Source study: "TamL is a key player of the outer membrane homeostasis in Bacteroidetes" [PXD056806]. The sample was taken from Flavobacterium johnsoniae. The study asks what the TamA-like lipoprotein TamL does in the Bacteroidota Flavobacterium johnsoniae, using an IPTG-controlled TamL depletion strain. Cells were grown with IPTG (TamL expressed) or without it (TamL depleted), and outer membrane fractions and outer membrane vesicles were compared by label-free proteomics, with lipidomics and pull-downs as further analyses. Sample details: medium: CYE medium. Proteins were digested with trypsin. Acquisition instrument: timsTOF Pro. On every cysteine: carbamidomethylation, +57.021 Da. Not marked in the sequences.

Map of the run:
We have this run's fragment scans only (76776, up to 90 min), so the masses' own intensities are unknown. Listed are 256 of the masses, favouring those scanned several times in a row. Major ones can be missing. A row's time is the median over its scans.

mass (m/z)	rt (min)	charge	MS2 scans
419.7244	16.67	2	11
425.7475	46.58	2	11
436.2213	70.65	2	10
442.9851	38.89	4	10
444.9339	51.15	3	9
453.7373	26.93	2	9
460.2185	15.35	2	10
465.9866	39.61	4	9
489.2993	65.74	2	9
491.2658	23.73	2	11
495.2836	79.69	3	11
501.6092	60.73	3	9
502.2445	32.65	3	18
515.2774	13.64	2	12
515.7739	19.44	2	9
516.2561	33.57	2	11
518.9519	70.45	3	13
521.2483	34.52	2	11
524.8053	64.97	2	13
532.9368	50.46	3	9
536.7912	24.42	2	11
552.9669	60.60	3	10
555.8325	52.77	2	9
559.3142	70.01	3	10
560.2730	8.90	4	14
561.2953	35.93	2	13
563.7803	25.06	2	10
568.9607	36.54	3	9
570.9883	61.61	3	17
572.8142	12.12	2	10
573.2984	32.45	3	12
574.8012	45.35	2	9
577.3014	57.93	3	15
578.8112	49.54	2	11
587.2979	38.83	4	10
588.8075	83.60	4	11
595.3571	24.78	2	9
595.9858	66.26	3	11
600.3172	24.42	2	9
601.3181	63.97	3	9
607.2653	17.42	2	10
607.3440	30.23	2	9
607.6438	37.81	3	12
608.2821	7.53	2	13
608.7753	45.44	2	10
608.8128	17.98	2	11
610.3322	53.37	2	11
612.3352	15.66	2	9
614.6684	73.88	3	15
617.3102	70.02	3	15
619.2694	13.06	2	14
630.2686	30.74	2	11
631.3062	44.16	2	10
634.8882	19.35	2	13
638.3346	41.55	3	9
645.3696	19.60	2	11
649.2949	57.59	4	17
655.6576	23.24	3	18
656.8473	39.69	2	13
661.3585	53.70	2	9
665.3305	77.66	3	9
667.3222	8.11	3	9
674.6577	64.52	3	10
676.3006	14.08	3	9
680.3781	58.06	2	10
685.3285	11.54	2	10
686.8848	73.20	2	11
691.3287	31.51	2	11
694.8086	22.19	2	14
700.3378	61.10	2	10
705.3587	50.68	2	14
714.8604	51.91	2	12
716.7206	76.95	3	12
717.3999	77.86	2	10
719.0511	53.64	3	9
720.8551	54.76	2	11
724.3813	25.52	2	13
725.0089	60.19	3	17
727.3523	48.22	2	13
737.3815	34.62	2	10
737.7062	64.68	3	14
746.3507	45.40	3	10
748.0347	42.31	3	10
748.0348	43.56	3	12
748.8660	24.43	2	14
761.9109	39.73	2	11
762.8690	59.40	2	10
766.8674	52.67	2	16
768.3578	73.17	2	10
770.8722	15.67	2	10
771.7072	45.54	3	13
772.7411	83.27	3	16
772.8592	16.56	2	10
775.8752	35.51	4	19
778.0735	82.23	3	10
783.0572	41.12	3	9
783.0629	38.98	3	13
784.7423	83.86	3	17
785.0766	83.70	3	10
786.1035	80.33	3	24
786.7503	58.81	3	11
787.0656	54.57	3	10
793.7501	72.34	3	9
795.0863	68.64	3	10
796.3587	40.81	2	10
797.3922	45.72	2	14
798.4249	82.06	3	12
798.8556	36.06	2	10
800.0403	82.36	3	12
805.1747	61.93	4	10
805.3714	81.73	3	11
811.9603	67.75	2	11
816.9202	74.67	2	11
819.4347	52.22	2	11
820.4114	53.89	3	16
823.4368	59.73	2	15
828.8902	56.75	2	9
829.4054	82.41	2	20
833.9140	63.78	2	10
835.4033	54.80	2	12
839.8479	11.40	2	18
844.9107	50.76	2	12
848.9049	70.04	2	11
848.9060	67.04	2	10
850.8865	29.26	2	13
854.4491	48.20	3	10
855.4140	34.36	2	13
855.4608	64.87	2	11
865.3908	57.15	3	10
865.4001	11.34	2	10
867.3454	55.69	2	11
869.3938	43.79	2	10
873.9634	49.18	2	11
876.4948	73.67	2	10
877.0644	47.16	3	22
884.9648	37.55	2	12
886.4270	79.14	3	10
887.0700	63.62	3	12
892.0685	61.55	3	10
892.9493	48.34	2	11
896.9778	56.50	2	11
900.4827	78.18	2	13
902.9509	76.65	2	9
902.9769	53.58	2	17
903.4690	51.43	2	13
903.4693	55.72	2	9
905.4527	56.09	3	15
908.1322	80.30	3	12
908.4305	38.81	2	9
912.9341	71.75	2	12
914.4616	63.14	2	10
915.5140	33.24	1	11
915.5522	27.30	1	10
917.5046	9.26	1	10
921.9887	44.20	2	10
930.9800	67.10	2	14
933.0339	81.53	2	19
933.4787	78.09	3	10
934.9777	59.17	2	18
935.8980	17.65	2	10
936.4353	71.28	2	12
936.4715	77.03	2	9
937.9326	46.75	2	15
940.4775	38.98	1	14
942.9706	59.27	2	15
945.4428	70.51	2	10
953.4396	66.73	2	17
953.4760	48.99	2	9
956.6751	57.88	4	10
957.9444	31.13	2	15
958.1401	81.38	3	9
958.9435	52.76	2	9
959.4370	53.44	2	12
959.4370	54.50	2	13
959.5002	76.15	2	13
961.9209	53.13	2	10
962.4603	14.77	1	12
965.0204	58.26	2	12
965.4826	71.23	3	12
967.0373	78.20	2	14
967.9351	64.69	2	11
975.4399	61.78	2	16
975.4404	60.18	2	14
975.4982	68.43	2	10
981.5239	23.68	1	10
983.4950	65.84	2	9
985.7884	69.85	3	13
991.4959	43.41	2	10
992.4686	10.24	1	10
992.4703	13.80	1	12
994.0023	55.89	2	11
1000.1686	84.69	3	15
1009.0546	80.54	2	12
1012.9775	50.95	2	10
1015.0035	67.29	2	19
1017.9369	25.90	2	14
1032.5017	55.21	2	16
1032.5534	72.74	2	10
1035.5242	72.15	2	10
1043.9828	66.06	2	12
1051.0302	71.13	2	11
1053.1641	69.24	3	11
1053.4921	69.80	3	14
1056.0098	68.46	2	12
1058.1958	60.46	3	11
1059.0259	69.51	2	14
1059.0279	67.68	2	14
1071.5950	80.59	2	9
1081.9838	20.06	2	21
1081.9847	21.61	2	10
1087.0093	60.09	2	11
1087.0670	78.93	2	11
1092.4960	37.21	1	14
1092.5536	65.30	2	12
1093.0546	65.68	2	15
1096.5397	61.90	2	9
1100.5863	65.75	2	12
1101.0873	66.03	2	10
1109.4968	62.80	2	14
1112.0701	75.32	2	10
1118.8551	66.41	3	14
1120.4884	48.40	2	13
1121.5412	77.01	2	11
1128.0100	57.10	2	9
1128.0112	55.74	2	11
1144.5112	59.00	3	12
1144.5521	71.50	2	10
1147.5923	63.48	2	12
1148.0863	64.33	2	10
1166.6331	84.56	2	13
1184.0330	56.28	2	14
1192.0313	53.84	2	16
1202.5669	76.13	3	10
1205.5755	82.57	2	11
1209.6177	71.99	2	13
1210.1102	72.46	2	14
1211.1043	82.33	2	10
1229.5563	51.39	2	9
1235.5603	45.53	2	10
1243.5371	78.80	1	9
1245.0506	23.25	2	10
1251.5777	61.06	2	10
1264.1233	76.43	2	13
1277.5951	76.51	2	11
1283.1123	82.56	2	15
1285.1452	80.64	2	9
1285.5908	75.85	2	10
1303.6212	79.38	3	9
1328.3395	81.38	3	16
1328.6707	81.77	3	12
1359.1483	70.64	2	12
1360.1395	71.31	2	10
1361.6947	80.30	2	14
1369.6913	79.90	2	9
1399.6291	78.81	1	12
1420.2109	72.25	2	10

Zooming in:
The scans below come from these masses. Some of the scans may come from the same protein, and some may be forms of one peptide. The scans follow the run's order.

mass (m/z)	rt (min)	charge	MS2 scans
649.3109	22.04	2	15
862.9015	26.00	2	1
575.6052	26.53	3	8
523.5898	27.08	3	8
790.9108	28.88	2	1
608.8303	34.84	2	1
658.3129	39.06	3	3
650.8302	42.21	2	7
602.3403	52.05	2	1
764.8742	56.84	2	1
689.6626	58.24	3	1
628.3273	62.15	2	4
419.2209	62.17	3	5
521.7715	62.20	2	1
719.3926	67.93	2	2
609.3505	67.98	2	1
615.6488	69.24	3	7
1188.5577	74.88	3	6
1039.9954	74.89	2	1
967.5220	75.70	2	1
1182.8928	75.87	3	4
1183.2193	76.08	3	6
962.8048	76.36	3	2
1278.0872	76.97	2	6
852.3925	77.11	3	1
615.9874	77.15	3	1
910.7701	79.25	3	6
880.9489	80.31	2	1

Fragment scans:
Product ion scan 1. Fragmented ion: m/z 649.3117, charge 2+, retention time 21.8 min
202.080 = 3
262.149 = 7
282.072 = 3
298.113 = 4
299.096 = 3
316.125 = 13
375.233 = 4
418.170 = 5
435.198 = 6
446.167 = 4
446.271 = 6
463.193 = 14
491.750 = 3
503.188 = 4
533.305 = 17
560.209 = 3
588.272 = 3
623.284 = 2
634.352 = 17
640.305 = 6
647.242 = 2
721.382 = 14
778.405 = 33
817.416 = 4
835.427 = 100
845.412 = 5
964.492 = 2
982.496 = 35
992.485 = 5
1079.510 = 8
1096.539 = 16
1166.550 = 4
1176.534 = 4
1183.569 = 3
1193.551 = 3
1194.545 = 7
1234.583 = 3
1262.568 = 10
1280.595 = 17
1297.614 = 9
Matched peaks:
ion	m/z
y2 +SR	262.15
y3 +I	375.23
y4 +A	446.27
y5 +S	533.31
y6 +T	634.35
y7 +S	721.38
y8 +G	778.41
y9 +G	835.43
y10 +F	982.50
y10 2+	491.75
y11 +N	1096.54
y12 +S	1183.57
b2 +NS	202.08
b3 +N	316.13
b4 +F	463.19
y9-H2O	817.42
y10-H2O	964.49
y11-NH3	1079.51
y12-NH3	1166.55
b3-H2O	298.11
b3-NH3	299.10
b4-NH3	446.17
b5-NH3	503.19
b6-NH3	560.21
b7-NH3	647.24
a4	435.20
p-H2O 2+	640.31
p	1297.61
Match: NSNFGGSTSAISR
Certainty: 99%

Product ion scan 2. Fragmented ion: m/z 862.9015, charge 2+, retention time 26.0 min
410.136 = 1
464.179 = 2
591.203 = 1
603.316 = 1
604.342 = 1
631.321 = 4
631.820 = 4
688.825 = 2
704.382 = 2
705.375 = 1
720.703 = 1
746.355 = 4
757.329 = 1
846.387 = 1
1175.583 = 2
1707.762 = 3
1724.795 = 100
Matched peaks:
ion	m/z
y5	704.38
y11 2+	631.32
y12 2+ +N[+0.9840]	688.83
b4	464.18
b6-NH3	591.20
p	1724.80
y11 2+ isotope	631.82
Match: AYNN[+0.9840]SGGENITWNRK
Certainty: 30%
Could also be: AYNNSGGEN[+0.9840]ITWNRK (10%); AYNNSGGENITWN[+0.9840]RK (10%); none of these (50%)
Localization is not certain.

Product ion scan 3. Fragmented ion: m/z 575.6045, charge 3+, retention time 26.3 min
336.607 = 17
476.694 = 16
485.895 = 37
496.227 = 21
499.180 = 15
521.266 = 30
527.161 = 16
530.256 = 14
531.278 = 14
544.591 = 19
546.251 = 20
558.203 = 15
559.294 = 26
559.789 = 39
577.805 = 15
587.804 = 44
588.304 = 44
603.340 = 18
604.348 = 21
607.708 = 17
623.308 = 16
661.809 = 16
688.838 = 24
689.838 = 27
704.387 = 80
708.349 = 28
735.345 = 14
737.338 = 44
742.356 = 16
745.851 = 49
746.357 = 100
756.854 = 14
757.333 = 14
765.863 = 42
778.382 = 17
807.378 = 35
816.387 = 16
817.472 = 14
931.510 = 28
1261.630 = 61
Matched peaks:
ion	m/z
y4	603.34
y5 +T	704.39
y6 +I	817.47
y7 +N	931.51
y9 2+ +GE	559.29
y10 2+ +G	587.80
y11 +S	1261.63
y12 2+ +N[+0.9840]	688.84
y13 2+ +N	745.85
y13-NH3 2+	737.34
y10 2+ isotope	588.30
Match: AYNN[+0.9840]SGGENITWNRK
Certainty: 90%
Could also be: AYN[+0.9840]NSGGENITWNRK (5%)
Localization is not certain.

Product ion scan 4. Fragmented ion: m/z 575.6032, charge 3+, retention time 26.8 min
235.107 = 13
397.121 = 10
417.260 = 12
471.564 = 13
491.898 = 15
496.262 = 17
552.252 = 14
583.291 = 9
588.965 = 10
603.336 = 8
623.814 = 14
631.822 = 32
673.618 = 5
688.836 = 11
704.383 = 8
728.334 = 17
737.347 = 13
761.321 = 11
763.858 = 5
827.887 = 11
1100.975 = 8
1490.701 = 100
The same precursor as scan 3. A modification may sit on another residue here, which would move the fragments between the two sites. Recurring here: that scan's y4, y5 and y12 2+.
Matched peaks:
ion	m/z
y3 +NRK	417.26
y4 +W	603.34
y5 +T	704.38
y11 2+	631.82
y12 2+ +N	688.84
y13 +N	1490.70
b2 +AY	235.11
y13-NH3 2+	737.35
Match: AYNNSGGEN[+0.9840]ITWNRK
Certainty: 60%
Could also be: AYNN[+0.9840]SGGENITWNRK (20%); none of these (20%)
Localization is not certain.

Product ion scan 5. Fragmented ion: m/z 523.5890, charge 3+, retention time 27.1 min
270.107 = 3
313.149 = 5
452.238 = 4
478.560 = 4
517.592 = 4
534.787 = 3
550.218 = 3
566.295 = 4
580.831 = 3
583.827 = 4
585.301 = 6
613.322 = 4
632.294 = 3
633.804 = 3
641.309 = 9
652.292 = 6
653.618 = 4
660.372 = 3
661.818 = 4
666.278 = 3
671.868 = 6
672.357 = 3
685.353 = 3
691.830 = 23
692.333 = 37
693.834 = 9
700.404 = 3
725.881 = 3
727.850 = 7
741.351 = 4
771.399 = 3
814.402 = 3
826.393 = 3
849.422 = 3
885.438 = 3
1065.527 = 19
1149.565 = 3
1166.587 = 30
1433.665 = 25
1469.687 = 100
Matched peaks:
ion	m/z
y8	1065.53
y9 +T	1166.59
y10 2+ +D	641.31
y11 2+ +T	691.83
y12 +S	1469.69
y5-NH3	685.35
y6-NH3	814.40
y7-NH3	885.44
y9-NH3	1149.57
y10-H2O 2+	632.29
p-H2O 3+	517.59
y11 2+ isotope	692.33
Match: VSTDTYAEIREER
Certainty: 90%

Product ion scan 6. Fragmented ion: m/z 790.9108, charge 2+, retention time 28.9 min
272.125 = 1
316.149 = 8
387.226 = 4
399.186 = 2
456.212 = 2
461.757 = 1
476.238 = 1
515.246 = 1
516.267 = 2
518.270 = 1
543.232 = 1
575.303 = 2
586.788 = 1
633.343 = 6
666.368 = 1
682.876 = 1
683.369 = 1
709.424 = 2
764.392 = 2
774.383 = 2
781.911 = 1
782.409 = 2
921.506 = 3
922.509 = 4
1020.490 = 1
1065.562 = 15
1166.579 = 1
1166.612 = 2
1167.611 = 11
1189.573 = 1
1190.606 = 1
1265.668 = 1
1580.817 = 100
Matched peaks:
ion	m/z
y6	709.42
y8 +PD	921.51
y10 +GS	1065.56
y11 +T	1166.61
y12 +V	1265.67
y12 2+	633.34
y13 2+ +V	682.88
b3 +SEV	316.15
b5 +VT	516.27
p-H2O 2+	781.91
p-NH3 2+	782.41
p	1580.82
Match: SEVVTGSPDKSTFVK
Certainty: 90%

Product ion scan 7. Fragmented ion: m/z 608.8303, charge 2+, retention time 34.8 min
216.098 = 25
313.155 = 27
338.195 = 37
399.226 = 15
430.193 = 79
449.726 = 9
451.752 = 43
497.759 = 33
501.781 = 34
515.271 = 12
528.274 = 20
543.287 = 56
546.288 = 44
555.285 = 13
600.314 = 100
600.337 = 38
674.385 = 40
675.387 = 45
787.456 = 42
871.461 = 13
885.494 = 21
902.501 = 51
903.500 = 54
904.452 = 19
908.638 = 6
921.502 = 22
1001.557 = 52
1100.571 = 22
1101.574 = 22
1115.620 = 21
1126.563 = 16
Matched peaks:
ion	m/z
y4	546.29
y5 +K	674.39
y6 +I	787.46
y7 +D	902.50
y7 2+	451.75
y8 +V	1001.56
y9 +N	1115.62
b2 +TN	216.10
b4 +VD	430.19
b5 +I	543.29
y4-H2O	528.27
p-NH3 2+	600.31
y7 isotope	903.50
Match: TNVDIKELER
Certainty: 99%

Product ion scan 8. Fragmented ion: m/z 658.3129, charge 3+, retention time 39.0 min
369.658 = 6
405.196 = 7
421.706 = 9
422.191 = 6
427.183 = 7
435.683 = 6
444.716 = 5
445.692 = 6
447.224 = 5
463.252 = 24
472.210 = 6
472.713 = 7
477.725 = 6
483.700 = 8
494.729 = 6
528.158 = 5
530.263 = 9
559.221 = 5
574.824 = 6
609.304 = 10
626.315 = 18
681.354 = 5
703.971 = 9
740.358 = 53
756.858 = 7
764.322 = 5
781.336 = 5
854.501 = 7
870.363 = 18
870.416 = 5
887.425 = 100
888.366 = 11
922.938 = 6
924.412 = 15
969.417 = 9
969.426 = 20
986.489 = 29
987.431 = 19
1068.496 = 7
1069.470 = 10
Matched peaks:
ion	m/z
y4	463.25
y5 +Y	626.32
y6 +N	740.36
y7 +F	887.43
y8 +V	986.49
b8	888.37
b9 +V	987.43
b5-NH3	528.16
b8-H2O	870.36
b8-H2O 2+	435.68
b9-H2O	969.43
b10-H2O	1068.50
b10-NH3	1069.47
Match: EDGNEKTNVVFNYTNTK
Certainty: 90%

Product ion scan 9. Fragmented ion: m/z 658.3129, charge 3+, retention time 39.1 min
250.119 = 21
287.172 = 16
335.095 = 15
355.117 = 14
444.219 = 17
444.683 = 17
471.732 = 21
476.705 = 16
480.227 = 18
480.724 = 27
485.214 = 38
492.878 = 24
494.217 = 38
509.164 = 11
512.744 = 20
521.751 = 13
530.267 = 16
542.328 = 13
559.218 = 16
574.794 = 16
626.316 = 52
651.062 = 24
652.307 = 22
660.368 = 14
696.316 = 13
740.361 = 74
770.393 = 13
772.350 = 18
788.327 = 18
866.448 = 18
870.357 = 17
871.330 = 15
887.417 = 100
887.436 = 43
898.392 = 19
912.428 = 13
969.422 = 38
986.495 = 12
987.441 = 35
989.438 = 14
The same precursor as scan 8 and at about the same time. Recurring here: that scan's b9, y5, y6, y7 and y8.
Matched peaks:
ion	m/z
y5	626.32
y6 +N	740.36
y7 +F	887.42
y7 2+	444.22
y8 +V	986.50
b8 2+	444.68
b9 +V	987.44
b9 2+	494.22
y13-H2O 2+	770.39
b8-H2O	870.36
b8-NH3	871.33
b9-H2O	969.42
b9-H2O 2+	485.21
p-H2O 3+	652.31
Match: EDGNEKTNVVFNYTNTK
Certainty: 90%

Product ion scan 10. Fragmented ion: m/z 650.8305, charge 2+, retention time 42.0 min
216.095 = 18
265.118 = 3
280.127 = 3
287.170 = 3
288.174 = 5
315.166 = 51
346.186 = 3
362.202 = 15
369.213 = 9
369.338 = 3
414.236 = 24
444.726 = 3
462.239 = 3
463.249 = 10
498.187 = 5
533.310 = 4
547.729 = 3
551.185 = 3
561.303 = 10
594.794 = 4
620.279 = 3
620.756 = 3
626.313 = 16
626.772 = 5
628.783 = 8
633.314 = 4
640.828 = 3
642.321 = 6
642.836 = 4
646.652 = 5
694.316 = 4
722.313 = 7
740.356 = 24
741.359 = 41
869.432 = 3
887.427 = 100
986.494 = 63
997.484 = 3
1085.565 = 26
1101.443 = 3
Relative to scan 8, this peptide measures about 672.27 Da lighter. The peaks in common include that scan's y4, y5, y6, y7 and y8. Moved by the same mass: that scan's b8 to 216.10 (b2 here), b9 to 315.17 (b3 here).
Matched peaks:
ion	m/z
y3 +NTK	362.20
y4 +T	463.25
y5 +Y	626.31
y6 +N	740.36
y7 +F	887.43
y8 +V	986.49
y9 +V	1085.57
b2 +TN	216.10
b3 +V	315.17
b4 +V	414.24
b5 +F	561.30
a3	287.17
a5	533.31
p-NH3 2+	642.32
int. YT	265.12
Match: TNVVFNYTNTK
Certainty: 99%

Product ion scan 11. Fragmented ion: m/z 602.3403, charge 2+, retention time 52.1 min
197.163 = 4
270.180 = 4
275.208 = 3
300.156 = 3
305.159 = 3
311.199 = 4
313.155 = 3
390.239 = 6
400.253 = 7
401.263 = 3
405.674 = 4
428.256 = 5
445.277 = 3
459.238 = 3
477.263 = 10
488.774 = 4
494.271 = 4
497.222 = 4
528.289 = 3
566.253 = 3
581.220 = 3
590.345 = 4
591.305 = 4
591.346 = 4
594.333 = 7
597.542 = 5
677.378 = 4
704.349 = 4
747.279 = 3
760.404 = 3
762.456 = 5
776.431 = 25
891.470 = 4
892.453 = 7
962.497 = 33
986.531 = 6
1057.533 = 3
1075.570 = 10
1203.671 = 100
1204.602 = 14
Matched peaks:
ion	m/z
y4	390.24
y5 +S	477.26
y6 +L	590.35
y7 +W	776.43
y8 +D	891.47
y9 +A	962.50
y10 +I	1075.57
b4	428.26
b9	986.53
a4	400.25
p	1203.67
int. IAD	300.16
Match: KIADWLSATAK
Certainty: 99%

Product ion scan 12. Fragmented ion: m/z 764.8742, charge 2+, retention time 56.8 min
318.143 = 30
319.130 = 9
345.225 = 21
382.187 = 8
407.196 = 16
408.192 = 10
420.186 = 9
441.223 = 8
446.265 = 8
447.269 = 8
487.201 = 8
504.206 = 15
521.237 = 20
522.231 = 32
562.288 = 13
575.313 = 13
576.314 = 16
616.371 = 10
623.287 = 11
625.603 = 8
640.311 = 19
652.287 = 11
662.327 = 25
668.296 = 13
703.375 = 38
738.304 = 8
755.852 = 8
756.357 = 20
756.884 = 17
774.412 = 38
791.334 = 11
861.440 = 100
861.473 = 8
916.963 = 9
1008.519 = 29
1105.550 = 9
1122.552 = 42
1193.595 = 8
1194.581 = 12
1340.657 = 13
Matched peaks:
ion	m/z
y3 +LGR	345.23
y4 +T	446.27
y5 +E	575.31
y6 +Q	703.38
y7 +A	774.41
y8 +S	861.44
y9 +F	1008.52
y10 +N	1122.55
y11 +A	1193.60
y12 +F	1340.66
b4	407.20
b5 +N	521.24
b6 +F	668.30
y12-NH3 2+	662.33
b3-H2O	318.14
b5-NH3	504.21
b7-NH3	738.30
a6	640.31
p-NH3 2+	756.36
int. ANFS	420.19
Match: STFANFSAQETLGR
Certainty: 99%

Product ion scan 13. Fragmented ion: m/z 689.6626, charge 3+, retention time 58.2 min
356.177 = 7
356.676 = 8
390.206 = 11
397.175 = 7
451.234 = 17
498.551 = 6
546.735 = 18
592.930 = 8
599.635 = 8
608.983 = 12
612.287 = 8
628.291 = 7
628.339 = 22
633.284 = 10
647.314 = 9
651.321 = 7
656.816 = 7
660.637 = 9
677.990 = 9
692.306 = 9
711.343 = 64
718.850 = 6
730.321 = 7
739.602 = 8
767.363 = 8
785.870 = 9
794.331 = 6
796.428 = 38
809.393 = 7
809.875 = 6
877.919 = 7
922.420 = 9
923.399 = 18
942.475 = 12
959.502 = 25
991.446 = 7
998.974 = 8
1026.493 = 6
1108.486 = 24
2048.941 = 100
Matched peaks:
ion	m/z
y3 +FER	451.23
y5 +PY	711.34
y5 2+	356.18
y7 +N[-17.0265]N	922.42
y8 +W	1108.49
b7	628.34
b9 +PA	796.43
b10 +Y	959.50
b9-NH3 2+	390.21
b10-NH3	942.48
Match: KSVANGAPAYWN[-17.0265]NPYFER
Certainty: 20%
Could also be: KSVANGAPAYWNN[-17.0265]PYFER (20%); none of these (60%)
Localization is not certain.

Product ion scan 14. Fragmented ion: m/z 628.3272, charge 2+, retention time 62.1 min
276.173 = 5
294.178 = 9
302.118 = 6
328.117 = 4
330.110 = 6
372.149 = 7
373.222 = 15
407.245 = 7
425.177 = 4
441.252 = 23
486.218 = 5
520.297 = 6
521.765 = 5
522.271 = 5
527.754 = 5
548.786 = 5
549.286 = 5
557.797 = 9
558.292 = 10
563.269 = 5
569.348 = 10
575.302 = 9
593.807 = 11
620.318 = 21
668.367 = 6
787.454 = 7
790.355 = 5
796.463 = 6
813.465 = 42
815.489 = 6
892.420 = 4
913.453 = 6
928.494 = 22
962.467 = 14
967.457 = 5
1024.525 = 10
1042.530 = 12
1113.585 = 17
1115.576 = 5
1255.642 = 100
Matched peaks:
ion	m/z
y2 +FK	294.18
y3 +F	441.25
y4 +K	569.35
y6 +PF	813.47
y7 +D	928.49
y8 +N	1042.53
y8 2+	521.77
y9 +A	1113.59
b9	962.47
y8-H2O	1024.53
y9-NH3 2+	548.79
b5-H2O	425.18
p	1255.64
int. AAND	372.15
int. PFK	373.22
y8 2+ isotope	522.27
y9-NH3 2+ isotope	549.29
Match: AAANDPFKFFK
Certainty: 99%

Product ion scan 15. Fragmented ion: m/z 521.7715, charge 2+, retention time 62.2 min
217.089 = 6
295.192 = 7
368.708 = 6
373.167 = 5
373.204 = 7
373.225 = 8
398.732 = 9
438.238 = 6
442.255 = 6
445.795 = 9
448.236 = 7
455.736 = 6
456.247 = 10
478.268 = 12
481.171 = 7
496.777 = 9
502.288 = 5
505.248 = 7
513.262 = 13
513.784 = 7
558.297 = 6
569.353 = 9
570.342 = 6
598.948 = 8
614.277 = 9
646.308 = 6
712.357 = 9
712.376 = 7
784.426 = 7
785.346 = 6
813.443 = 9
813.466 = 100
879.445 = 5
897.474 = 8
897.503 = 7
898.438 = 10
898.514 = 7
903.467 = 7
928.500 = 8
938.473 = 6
Matched peaks:
ion	m/z
y4	569.35
y6 +PF	813.47
y7 +D	928.50
y7-H2O 2+	455.74
p-NH3 2+	513.26
int. PFK	373.23
Match: NDPFKFFK
Certainty: 40%
Could also be: none of these (60%)

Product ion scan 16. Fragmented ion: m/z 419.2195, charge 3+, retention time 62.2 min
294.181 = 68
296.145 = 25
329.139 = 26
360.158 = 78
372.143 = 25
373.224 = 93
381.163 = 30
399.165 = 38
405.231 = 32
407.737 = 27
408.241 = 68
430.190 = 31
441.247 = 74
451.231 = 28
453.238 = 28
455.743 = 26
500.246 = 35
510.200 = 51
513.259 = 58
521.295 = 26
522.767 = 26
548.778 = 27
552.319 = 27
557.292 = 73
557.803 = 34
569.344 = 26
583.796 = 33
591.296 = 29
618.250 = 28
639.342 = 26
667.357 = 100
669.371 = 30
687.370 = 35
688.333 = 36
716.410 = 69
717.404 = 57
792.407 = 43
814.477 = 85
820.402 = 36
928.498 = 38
Same neutral mass as scan 14, in a different charge state and at about the same time. Recurring here: scan 14's y2, y3, y4 and y7.
Matched peaks:
ion	m/z
y2 +FK	294.18
y3 +F	441.25
y4 +K	569.34
y5 +F	716.41
y7 +DP	928.50
y9 2+ +AN	557.29
y4-NH3	552.32
y7-H2O 2+	455.74
y8-NH3 2+	513.26
y9-NH3 2+	548.78
y10-H2O 2+	583.80
int. PFK	373.22
int. PFKFF	667.36
Match: AAANDPFKFFK
Certainty: 99%

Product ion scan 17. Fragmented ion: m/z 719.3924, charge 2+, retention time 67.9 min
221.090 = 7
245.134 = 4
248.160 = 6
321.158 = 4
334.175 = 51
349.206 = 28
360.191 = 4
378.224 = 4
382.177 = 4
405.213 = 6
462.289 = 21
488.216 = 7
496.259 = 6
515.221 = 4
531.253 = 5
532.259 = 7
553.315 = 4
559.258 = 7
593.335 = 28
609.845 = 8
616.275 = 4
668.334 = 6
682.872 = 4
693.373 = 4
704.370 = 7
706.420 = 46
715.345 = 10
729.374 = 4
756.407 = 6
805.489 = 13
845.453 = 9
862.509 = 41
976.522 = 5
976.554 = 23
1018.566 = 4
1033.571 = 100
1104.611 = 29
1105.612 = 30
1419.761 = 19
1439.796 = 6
Matched peaks:
ion	m/z
y2 +TK	248.16
y3 +T	349.21
y4 +I	462.29
y5 +M	593.34
y6 +L	706.42
y7 +V	805.49
y8 +G	862.51
y9 +N	976.55
y10 +G	1033.57
y11 +A	1104.61
b2 +GY	221.09
b3 +L	334.18
b4 +A	405.21
b9	845.45
b6-NH3	559.26
b7-NH3	616.28
b8-NH3	715.35
y11 isotope	1105.61
Match: GYLAGNGVLMITTK
Certainty: 99%

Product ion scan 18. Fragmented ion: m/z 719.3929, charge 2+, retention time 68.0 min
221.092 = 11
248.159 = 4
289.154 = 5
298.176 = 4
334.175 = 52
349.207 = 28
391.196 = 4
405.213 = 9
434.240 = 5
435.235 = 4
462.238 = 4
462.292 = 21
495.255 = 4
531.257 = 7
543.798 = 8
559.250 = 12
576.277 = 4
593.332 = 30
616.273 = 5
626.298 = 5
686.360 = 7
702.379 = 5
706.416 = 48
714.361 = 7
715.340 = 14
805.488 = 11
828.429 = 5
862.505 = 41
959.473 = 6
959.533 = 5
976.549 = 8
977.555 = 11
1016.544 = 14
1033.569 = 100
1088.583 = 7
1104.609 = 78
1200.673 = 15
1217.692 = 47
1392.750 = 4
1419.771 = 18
Same precursor as scan 17 and at about the same time. Shared peaks include that scan's y4, y5, y6, y7, y8, y9, y10 and y11.
Matched peaks:
ion	m/z
y2 +TK	248.16
y3 +T	349.21
y4 +I	462.29
y5 +M	593.33
y6 +L	706.42
y7 +V	805.49
y8 +G	862.51
y9 +N	976.55
y10 +G	1033.57
y11 +A	1104.61
y12 +L	1217.69
b2 +GY	221.09
b3 +L	334.18
b4 +A	405.21
b5 +G	462.24
b6 +N	576.28
y10-NH3	1016.54
y11-H2O 2+	543.80
y12-NH3	1200.67
b6-NH3	559.25
b7-NH3	616.27
b8-H2O	714.36
b8-NH3	715.34
b9-NH3	828.43
b10-NH3	959.47
a5	434.24
Match: GYLAGNGVLMITTK
Certainty: 99%

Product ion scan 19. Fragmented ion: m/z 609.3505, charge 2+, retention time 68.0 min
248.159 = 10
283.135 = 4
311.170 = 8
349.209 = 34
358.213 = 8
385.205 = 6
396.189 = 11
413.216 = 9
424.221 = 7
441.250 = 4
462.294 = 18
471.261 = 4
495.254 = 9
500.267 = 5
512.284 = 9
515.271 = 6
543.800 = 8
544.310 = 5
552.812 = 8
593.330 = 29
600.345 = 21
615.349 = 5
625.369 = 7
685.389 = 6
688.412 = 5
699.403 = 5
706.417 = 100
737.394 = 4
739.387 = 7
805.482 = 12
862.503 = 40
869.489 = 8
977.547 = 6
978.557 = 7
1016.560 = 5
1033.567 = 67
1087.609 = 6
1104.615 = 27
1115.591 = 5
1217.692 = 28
Compared with scan 17, this peptide measures about 220.08 Da lighter. Recurring here: that scan's y3, y4, y5, y6, y7, y8, y10 and y11. Shifted by that mass: that scan's b9 to 625.37 (b7 here).
Matched peaks:
ion	m/z
y2 +TK	248.16
y3 +T	349.21
y4 +I	462.29
y5 +M	593.33
y6 +L	706.42
y7 +V	805.48
y8 +G	862.50
y10 +GN	1033.57
y11 +A	1104.62
y11 2+	552.81
b5	413.22
b6 +V	512.28
b7 +L	625.37
b9 +MI	869.49
y6-H2O	688.41
y10-NH3	1016.56
y11-H2O 2+	543.80
b5-NH3	396.19
b6-NH3	495.25
b8-NH3	739.39
p-H2O 2+	600.35
p	1217.69
Match: LAGNGVLMITTK
Certainty: 99%

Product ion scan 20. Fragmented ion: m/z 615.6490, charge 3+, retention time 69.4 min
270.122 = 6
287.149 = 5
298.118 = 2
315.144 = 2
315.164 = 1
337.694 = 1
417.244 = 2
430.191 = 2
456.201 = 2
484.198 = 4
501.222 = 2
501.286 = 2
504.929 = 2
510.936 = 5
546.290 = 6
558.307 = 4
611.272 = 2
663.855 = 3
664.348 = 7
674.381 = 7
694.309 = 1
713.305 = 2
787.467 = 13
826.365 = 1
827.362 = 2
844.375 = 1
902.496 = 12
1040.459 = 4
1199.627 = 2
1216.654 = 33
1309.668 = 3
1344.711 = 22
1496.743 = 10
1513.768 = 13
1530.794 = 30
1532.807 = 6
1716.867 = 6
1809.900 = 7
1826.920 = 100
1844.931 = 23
Against scan 7, this peptide measures about 628.28 Da heavier. Shared peaks include that scan's y4, y5, y6 and y7. Shifted by that mass: that scan's b2 to 844.38 (b6 here).
Matched peaks:
ion	m/z
y3 +LER	417.24
y4 +E	546.29
y5 +K	674.38
y5 2+	337.69
y6 +I	787.47
y7 +D	902.50
y8 2+ +V	501.29
y9 2+ +N	558.31
y10 +T	1216.65
y11 +Q	1344.71
y12 +W	1530.79
y12 3+	510.94
y13 +W	1716.87
b2 +QW	315.14
b3 +W	501.22
b6 +QTN	844.38
y10-NH3	1199.63
y11-H2O 2+	663.86
y11-NH3 2+	664.35
y12-NH3	1513.77
b2-NH3	298.12
b3-NH3	484.20
b4-H2O	611.27
b5-NH3	713.31
b6-H2O	826.37
b8-H2O	1040.46
a2	287.15
p	1844.93
int. TNV	315.16
int. TNVD	430.19
Match: QWWQTNVDIKELER
Certainty: 99%

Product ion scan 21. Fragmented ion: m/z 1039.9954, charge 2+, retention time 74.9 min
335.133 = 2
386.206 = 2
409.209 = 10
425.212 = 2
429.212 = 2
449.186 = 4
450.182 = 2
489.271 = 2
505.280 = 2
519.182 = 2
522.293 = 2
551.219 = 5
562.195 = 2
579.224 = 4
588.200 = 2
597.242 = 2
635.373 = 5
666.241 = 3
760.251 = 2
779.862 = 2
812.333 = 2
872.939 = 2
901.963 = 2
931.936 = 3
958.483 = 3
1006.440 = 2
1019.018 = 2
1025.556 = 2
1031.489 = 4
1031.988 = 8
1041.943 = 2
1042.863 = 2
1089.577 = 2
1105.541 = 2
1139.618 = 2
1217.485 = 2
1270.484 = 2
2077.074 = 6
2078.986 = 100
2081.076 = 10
Matched peaks:
ion	m/z
y3 +N[+0.9840]FK	409.21
y4 +L	522.29
y5 +L	635.37
y8 +YNL	1025.56
y9 +N	1139.62
y14 2+	872.94
b3 +YNG	335.13
b4 +N	449.19
b7 +FSE	812.33
b10 +QNY	1217.49
b5-NH3	579.22
b6-NH3	666.24
p-NH3 2+	1031.49
p	2078.99
int. LLN[+0.9840]F	489.27
p-NH3 2+ isotope	1031.99
Match: YNGNFSEQNYNLLLN[+0.9840]FK
Certainty: 90%

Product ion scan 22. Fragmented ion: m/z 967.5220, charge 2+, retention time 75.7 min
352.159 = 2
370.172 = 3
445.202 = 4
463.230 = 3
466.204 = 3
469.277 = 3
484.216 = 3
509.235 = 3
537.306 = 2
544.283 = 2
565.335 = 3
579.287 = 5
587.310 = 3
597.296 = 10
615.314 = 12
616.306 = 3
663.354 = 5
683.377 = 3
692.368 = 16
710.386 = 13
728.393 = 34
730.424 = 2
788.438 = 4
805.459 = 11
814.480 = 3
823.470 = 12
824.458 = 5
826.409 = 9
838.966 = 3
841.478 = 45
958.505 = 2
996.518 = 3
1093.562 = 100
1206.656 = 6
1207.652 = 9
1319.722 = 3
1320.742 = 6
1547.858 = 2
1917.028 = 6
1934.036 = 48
Matched peaks:
ion	m/z
y4	463.23
y6 +SL	663.35
y7 +Y	826.41
y9 +GI	996.52
y10 +P	1093.56
y11 +I	1206.66
y12 +I	1319.72
b5	445.20
b7 +GL	615.31
b8 +I	728.39
b9 +I	841.48
b4-H2O	370.17
b6-H2O	484.22
b7-H2O	597.30
b8-H2O	710.39
b9-H2O	823.47
b9-NH3	824.46
p-H2O 2+	958.51
p	1934.04
Match: ASTQGGLIIPGIYSLSNSR
Certainty: 90%

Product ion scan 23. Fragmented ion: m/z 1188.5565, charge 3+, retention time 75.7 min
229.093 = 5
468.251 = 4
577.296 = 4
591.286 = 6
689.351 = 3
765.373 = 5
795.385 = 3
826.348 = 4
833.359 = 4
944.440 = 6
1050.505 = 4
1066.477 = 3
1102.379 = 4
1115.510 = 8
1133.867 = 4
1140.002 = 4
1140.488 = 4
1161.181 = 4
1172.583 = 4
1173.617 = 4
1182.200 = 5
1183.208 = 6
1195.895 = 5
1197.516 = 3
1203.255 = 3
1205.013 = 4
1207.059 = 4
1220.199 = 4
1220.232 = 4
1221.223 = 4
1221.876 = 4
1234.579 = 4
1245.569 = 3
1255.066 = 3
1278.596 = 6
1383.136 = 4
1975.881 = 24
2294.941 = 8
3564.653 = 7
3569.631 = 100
Matched peaks: none made
Match: none found

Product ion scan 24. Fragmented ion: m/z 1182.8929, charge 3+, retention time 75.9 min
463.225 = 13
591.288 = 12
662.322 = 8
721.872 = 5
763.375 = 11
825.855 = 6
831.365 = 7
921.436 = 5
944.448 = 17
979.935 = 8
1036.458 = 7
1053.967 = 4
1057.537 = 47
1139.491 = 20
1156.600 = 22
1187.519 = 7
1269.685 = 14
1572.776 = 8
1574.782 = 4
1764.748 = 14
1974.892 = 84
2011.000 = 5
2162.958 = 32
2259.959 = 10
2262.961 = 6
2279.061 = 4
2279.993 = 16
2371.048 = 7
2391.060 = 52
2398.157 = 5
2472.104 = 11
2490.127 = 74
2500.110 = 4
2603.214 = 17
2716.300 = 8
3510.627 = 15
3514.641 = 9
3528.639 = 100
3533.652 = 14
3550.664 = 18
Matched peaks:
ion	m/z
y5	463.23
y6 +Q	591.29
y7 +A	662.32
y8 +T	763.38
y10 +GT	921.44
y11 +D	1036.46
y17 2+	825.86
y18 +N	1764.75
y20 +PI	1974.89
y22 +GM	2162.96
y23 2+ +D	1139.49
y24 +I	2391.06
y25 +V	2490.13
y26 +I	2603.21
y27 +L	2716.30
b8	831.37
b9 +L	944.45
b10 +I	1057.54
b11 +V	1156.60
b12 +I	1269.69
b15 +DGM	1572.78
b19	2011.00
y23-H2O	2259.96
y24-NH3 2+	1187.52
y25-H2O	2472.10
b22-NH3	2279.06
Match: AIGQSNEMLIVIDGMPINNGNNTNDGTTAQSSGGR
Certainty: 90%

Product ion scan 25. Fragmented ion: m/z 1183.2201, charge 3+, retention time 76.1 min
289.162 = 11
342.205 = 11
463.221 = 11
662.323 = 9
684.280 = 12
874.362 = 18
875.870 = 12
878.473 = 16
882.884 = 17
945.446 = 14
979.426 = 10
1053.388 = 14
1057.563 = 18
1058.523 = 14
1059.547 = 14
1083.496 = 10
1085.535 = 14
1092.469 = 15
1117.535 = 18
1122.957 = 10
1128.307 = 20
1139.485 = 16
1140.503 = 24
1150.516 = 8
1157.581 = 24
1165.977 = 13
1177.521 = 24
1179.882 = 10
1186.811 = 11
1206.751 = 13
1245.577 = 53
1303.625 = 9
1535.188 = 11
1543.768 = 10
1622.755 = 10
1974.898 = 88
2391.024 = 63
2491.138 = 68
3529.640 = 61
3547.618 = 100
Matched peaks:
ion	m/z
y3 +GGR	289.16
y5 +SS	463.22
y7 +AQ	662.32
y12	1150.52
y18 2+	882.88
y20 +PI	1974.90
y23 2+ +DGM	1139.49
y24 +I	2391.02
y25 2+ +V	1245.58
b9	945.45
b10 +I	1058.52
b11 +V	1157.58
y18-NH3 2+	874.36
y20-NH3 2+	979.43
b7-NH3	684.28
p-NH3 3+	1177.52
Match: AIGQ[+0.9840]SNEMLIVIDGMPINNGNNTNDGTTAQSSGGR
Certainty: 45%
Could also be: AIGQSN[+0.9840]EMLIVIDGMPINNGNNTNDGTTAQSSGGR (40%); none of these (15%)
Localization is not certain.

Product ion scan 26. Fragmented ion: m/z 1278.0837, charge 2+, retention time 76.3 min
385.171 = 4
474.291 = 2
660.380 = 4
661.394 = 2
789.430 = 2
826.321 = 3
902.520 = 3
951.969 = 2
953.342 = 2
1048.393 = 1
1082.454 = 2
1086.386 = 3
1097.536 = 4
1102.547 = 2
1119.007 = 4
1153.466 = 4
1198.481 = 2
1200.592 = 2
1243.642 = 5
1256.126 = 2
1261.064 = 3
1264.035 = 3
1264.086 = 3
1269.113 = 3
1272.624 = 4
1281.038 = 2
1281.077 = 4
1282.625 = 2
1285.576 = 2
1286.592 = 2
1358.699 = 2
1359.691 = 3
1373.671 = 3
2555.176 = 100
Matched peaks:
ion	m/z
y4	474.29
y6 +SV	660.38
y7 +E	789.43
y8 +I	902.52
y11 +PED	1243.64
b11	1198.48
b9-NH3	953.34
Match: GFDYGNNAMDINPEDIESVN[+0.9840]VLK
Certainty: 85%
Could also be: none of these (15%)

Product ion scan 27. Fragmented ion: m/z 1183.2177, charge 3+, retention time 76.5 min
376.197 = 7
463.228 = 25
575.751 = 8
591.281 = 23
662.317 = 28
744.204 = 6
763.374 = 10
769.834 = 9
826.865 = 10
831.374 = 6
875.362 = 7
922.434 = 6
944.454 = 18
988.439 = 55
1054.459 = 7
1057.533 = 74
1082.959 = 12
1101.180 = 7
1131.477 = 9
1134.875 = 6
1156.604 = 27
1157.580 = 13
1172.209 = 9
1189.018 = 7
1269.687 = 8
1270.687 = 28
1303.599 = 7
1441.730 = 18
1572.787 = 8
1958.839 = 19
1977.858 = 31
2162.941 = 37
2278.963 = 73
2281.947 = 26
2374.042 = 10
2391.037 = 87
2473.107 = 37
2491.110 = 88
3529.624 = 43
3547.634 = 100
Relative to scan 24, this peptide measures about 0.97 Da heavier. Recurring here: scan 24's b10, b11, b12, b15, y5, y6, y7 and y8. Moved by the same mass: that scan's y25 to 2491.11.
Matched peaks:
ion	m/z
y4	376.20
y5 +S	463.23
y6 +Q	591.28
y7 +A	662.32
y8 +T	763.37
y12 2+	575.75
y20 2+	988.44
y23 +DGM	2278.96
y25 +VI	2491.11
b8	831.37
b9 +L	944.45
b10 +I	1057.53
b11 +V	1156.60
b12 +I	1269.69
b14 +DG	1441.73
b15 +M	1572.79
y20-NH3	1958.84
y23-NH3 2+	1131.48
y24-H2O	2374.04
y25-H2O	2473.11
p	3547.63
Match: AIGQSNEMLIVIDGMPINN[+0.9840]GNNTNDGTTAQSSGGR
Certainty: 50%
Could also be: AIGQSNEMLIVIDGMPIN[+0.9840]NGNNTNDGTTAQSSGGR (10%); AIGQSNEMLIVIDGMPINNGNNTN[+0.9840]DGTTAQSSGGR (10%); AIGQSNEMLIVIDGMPINNGNN[+0.9840]TNDGTTAQSSGGR (10%); none of these (20%)
Localization is not certain.

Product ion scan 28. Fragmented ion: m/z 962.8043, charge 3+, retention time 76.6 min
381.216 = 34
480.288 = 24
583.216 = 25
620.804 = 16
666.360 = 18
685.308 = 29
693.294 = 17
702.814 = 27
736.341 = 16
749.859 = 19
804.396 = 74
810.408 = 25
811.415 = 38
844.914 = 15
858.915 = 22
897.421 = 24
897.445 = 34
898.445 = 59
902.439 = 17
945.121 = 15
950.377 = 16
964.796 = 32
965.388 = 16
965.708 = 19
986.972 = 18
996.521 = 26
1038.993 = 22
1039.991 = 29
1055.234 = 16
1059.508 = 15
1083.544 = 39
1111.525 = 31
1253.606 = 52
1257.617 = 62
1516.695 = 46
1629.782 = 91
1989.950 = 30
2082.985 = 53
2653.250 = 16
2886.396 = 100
Matched peaks:
ion	m/z
y3 +FSK	381.22
y4 +V	480.29
y5 +W	666.36
y7 +GS	810.41
y8 +S	897.45
y9 +V	996.52
y10 +S	1083.54
y12 +SS	1257.62
y20	2082.99
b7	804.40
b14	1516.70
b15 +I	1629.78
b16 2+ +S	858.92
b17 2+ +S	902.44
b19 +SV	1989.95
b20 2+ +S	1038.99
b24 2+	1253.61
b25 +F	2653.25
y12-NH3 2+	620.80
b13-H2O 2+	693.29
b14-H2O 2+	749.86
b19-NH3 2+	986.97
p	2886.40
Match: RDAFSNLPADDNSLISSSVSGSWVFSK
Certainty: 90%

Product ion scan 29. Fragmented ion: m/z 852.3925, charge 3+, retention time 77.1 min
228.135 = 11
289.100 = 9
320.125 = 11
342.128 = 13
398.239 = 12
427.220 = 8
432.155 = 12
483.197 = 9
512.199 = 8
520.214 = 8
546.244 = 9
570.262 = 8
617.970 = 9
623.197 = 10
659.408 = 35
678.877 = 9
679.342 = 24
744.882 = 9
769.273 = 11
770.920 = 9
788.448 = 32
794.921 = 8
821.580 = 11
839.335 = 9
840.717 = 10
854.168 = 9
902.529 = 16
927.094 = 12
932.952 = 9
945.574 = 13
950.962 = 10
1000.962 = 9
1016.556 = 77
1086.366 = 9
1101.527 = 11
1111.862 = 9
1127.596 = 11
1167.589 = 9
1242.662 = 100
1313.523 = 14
Matched peaks:
ion	m/z
y6	659.41
y7 +E	788.45
y9 +DI	1016.56
y11 +PE	1242.66
y17 2+	950.96
b3 +GFD	320.13
b7	769.27
b10 +AMD	1086.37
b12 +IN	1313.52
y10-H2O	1127.60
int. IN	228.14
int. PED	342.13
int. N[+0.9840]NAM	432.16
Match: GFDYGN[+0.9840]NAMDINPEDIESVNVLK
Certainty: 30%
Could also be: GFDYGNN[+0.9840]AMDINPEDIESVNVLK (25%); GFDYGNNAMDIN[+0.9840]PEDIESVNVLK (25%); none of these (20%)
Localization is not certain.

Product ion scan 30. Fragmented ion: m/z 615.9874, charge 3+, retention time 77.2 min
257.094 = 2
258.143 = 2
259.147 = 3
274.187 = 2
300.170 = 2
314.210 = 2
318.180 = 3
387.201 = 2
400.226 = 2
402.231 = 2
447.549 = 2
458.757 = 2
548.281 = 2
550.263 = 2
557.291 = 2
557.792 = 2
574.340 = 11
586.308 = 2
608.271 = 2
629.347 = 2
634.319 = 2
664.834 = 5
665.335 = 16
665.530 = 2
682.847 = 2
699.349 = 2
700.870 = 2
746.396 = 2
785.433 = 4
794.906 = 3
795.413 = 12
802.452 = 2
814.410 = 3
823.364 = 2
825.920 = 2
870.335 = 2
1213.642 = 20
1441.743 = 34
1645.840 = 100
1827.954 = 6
Matched peaks:
ion	m/z
y5	574.34
y7 +ID	802.45
y10 +TYF	1213.64
y11 2+ +D	664.83
y12 +L	1441.74
y13 2+ +F	794.91
y14 +G	1645.84
b3 +SLG	258.14
y7-NH3	785.43
y9-NH3 2+	548.28
y14-H2O 2+	814.41
b4-H2O	387.20
int. LGF	318.18
Match: SLGFLDTYFIDATARR
Certainty: 90%

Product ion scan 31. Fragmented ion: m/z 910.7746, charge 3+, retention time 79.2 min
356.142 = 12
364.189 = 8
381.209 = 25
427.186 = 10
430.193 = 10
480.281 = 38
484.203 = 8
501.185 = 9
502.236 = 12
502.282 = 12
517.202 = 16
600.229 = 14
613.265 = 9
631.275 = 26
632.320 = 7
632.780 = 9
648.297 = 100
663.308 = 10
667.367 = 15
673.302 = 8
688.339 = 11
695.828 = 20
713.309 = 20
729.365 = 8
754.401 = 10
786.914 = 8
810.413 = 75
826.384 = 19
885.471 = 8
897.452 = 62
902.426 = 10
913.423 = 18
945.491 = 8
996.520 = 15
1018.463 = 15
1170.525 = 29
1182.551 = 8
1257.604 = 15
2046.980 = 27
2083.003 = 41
Against scan 28, this peptide measures about 156.09 Da lighter. Recurring here: that scan's y3, y4, y7, y8, y9, y12 and y20. Shifted by that mass: that scan's b7 to 648.30 (b6 here).
Matched peaks:
ion	m/z
y3 +FSK	381.21
y4 +V	480.28
y7 +GSW	810.41
y8 +S	897.45
y9 +V	996.52
y12 +SSS	1257.60
y20	2083.00
b6	648.30
y3-NH3	364.19
b5-H2O	517.20
b6-NH3	631.28
int. DNSL	430.19
int. PADDNS	600.23
Match: DAFSNLPADDNSLISSSVSGSWVFSK
Certainty: 90%

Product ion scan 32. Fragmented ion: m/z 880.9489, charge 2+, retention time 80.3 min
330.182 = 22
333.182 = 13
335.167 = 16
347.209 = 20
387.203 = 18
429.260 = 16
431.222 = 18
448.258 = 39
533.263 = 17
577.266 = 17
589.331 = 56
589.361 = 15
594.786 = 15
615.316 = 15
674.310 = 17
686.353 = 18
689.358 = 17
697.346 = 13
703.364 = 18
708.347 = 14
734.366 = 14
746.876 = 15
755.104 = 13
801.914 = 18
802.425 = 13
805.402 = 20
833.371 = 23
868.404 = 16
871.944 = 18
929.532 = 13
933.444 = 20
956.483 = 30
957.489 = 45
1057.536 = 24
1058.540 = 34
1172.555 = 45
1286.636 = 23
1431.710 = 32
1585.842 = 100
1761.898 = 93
Matched peaks:
ion	m/z
y3 +TAR	347.21
y5 +DA	533.26
y8 +YFI	956.48
y9 +T	1057.54
y10 +D	1172.56
y14 2+	801.91
b6	589.33
b8 +DT	805.40
y3-NH3	330.18
y12-NH3 2+	708.35
b7-H2O	686.35
p-H2O 2+	871.94
Match: ASLGFLDTYFIDATAR
Certainty: 80%
Could also be: none of these (20%)

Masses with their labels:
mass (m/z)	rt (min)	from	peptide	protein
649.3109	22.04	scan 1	NSNFGGSTSAISR	SusC-like TonB-dependent receptor (A5FMY7)
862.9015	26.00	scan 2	AYNN[+0.9840]SGGENITWNRK (only a guess)	SusC-like TonB-dependent receptor (A5FMY7), if the peptide is right
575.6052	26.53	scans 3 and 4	AYNN[+0.9840]SGGENITWNRK (site uncertain)	SusC-like TonB-dependent receptor (A5FMY7)
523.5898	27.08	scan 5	VSTDTYAEIREER	SusC-like TonB-dependent receptor (A5FMY7)
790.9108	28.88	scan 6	SEVVTGSPDKSTFVK	SusC-like TonB-dependent receptor (A5FMY7)
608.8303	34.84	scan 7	TNVDIKELER	SusC-like TonB-dependent receptor (A5FMY7)
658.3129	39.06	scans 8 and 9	EDGNEKTNVVFNYTNTK	SusC-like TonB-dependent receptor (A5FMY7)
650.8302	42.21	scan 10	TNVVFNYTNTK	SusC-like TonB-dependent receptor (A5FMY7)
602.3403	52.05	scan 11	KIADWLSATAK	SusC-like TonB-dependent receptor (A5FMY7)
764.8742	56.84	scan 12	STFANFSAQETLGR	SusC-like TonB-dependent receptor (A5FMY7)
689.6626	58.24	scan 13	KSVANGAPAYWN[-17.0265]NPYFER (only a guess)	SusC-like TonB-dependent receptor (A5FMY7), if the peptide is right
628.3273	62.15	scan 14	AAANDPFKFFK	SusC-like TonB-dependent receptor (A5FMY7)
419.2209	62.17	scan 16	AAANDPFKFFK	SusC-like TonB-dependent receptor (A5FMY7)
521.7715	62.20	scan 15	NDPFKFFK (only a guess)	SusC-like TonB-dependent receptor (A5FMY7), if the peptide is right
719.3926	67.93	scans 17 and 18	GYLAGNGVLMITTK	SusC-like TonB-dependent receptor (A5FMY7)
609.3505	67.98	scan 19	LAGNGVLMITTK	SusC-like TonB-dependent receptor (A5FMY7)
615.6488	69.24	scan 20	QWWQTNVDIKELER	SusC-like TonB-dependent receptor (A5FMY7)
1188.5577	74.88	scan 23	unassigned	-
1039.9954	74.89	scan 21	YNGNFSEQNYNLLLN[+0.9840]FK	SusC-like TonB-dependent receptor (A5FMY7)
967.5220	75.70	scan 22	ASTQGGLIIPGIYSLSNSR	SusC-like TonB-dependent receptor (A5FMY7)
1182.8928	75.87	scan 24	AIGQSNEMLIVIDGMPINNGNNTNDGTTAQSSGGR	SusC-like TonB-dependent receptor (A5FMY7)
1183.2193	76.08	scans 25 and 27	AIGQSNEMLIVIDGMPINN[+0.9840]GNNTNDGTTAQSSGGR (uncertain)	SusC-like TonB-dependent receptor (A5FMY7), if the peptide is right
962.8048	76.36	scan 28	RDAFSNLPADDNSLISSSVSGSWVFSK	SusC-like TonB-dependent receptor (A5FMY7)
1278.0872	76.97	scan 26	GFDYGNNAMDINPEDIESVN[+0.9840]VLK	SusC-like TonB-dependent receptor (A5FMY7)
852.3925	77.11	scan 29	GFDYGN[+0.9840]NAMDINPEDIESVNVLK (site uncertain)	SusC-like TonB-dependent receptor (A5FMY7)
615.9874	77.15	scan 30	SLGFLDTYFIDATARR	SusC-like TonB-dependent receptor (A5FMY7)
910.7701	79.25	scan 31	DAFSNLPADDNSLISSSVSGSWVFSK	SusC-like TonB-dependent receptor (A5FMY7)
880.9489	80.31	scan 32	ASLGFLDTYFIDATAR (uncertain)	SusC-like TonB-dependent receptor (A5FMY7), if the peptide is right

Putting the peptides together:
- Scans 1, 3, 5, 6, 7, 8, 9, 10, 11, 12, 14, 16, 17, 18, 19, 20, 21, 22, 24, 25, 26, 28, 29, 30 and 31: 20 peptides of SusC-like TonB-dependent receptor (Fjoh_0403, A5FMY7). These scans cover residues 156-168, 172-229, 238-251, 265-279, 348-358, 370-386, 416-429, 444-472, 510-533, 557-573, 600-618 and 641-682 of its 1083 residues. Scans 2, 4, 13, 15, 27 and 32 may belong here too.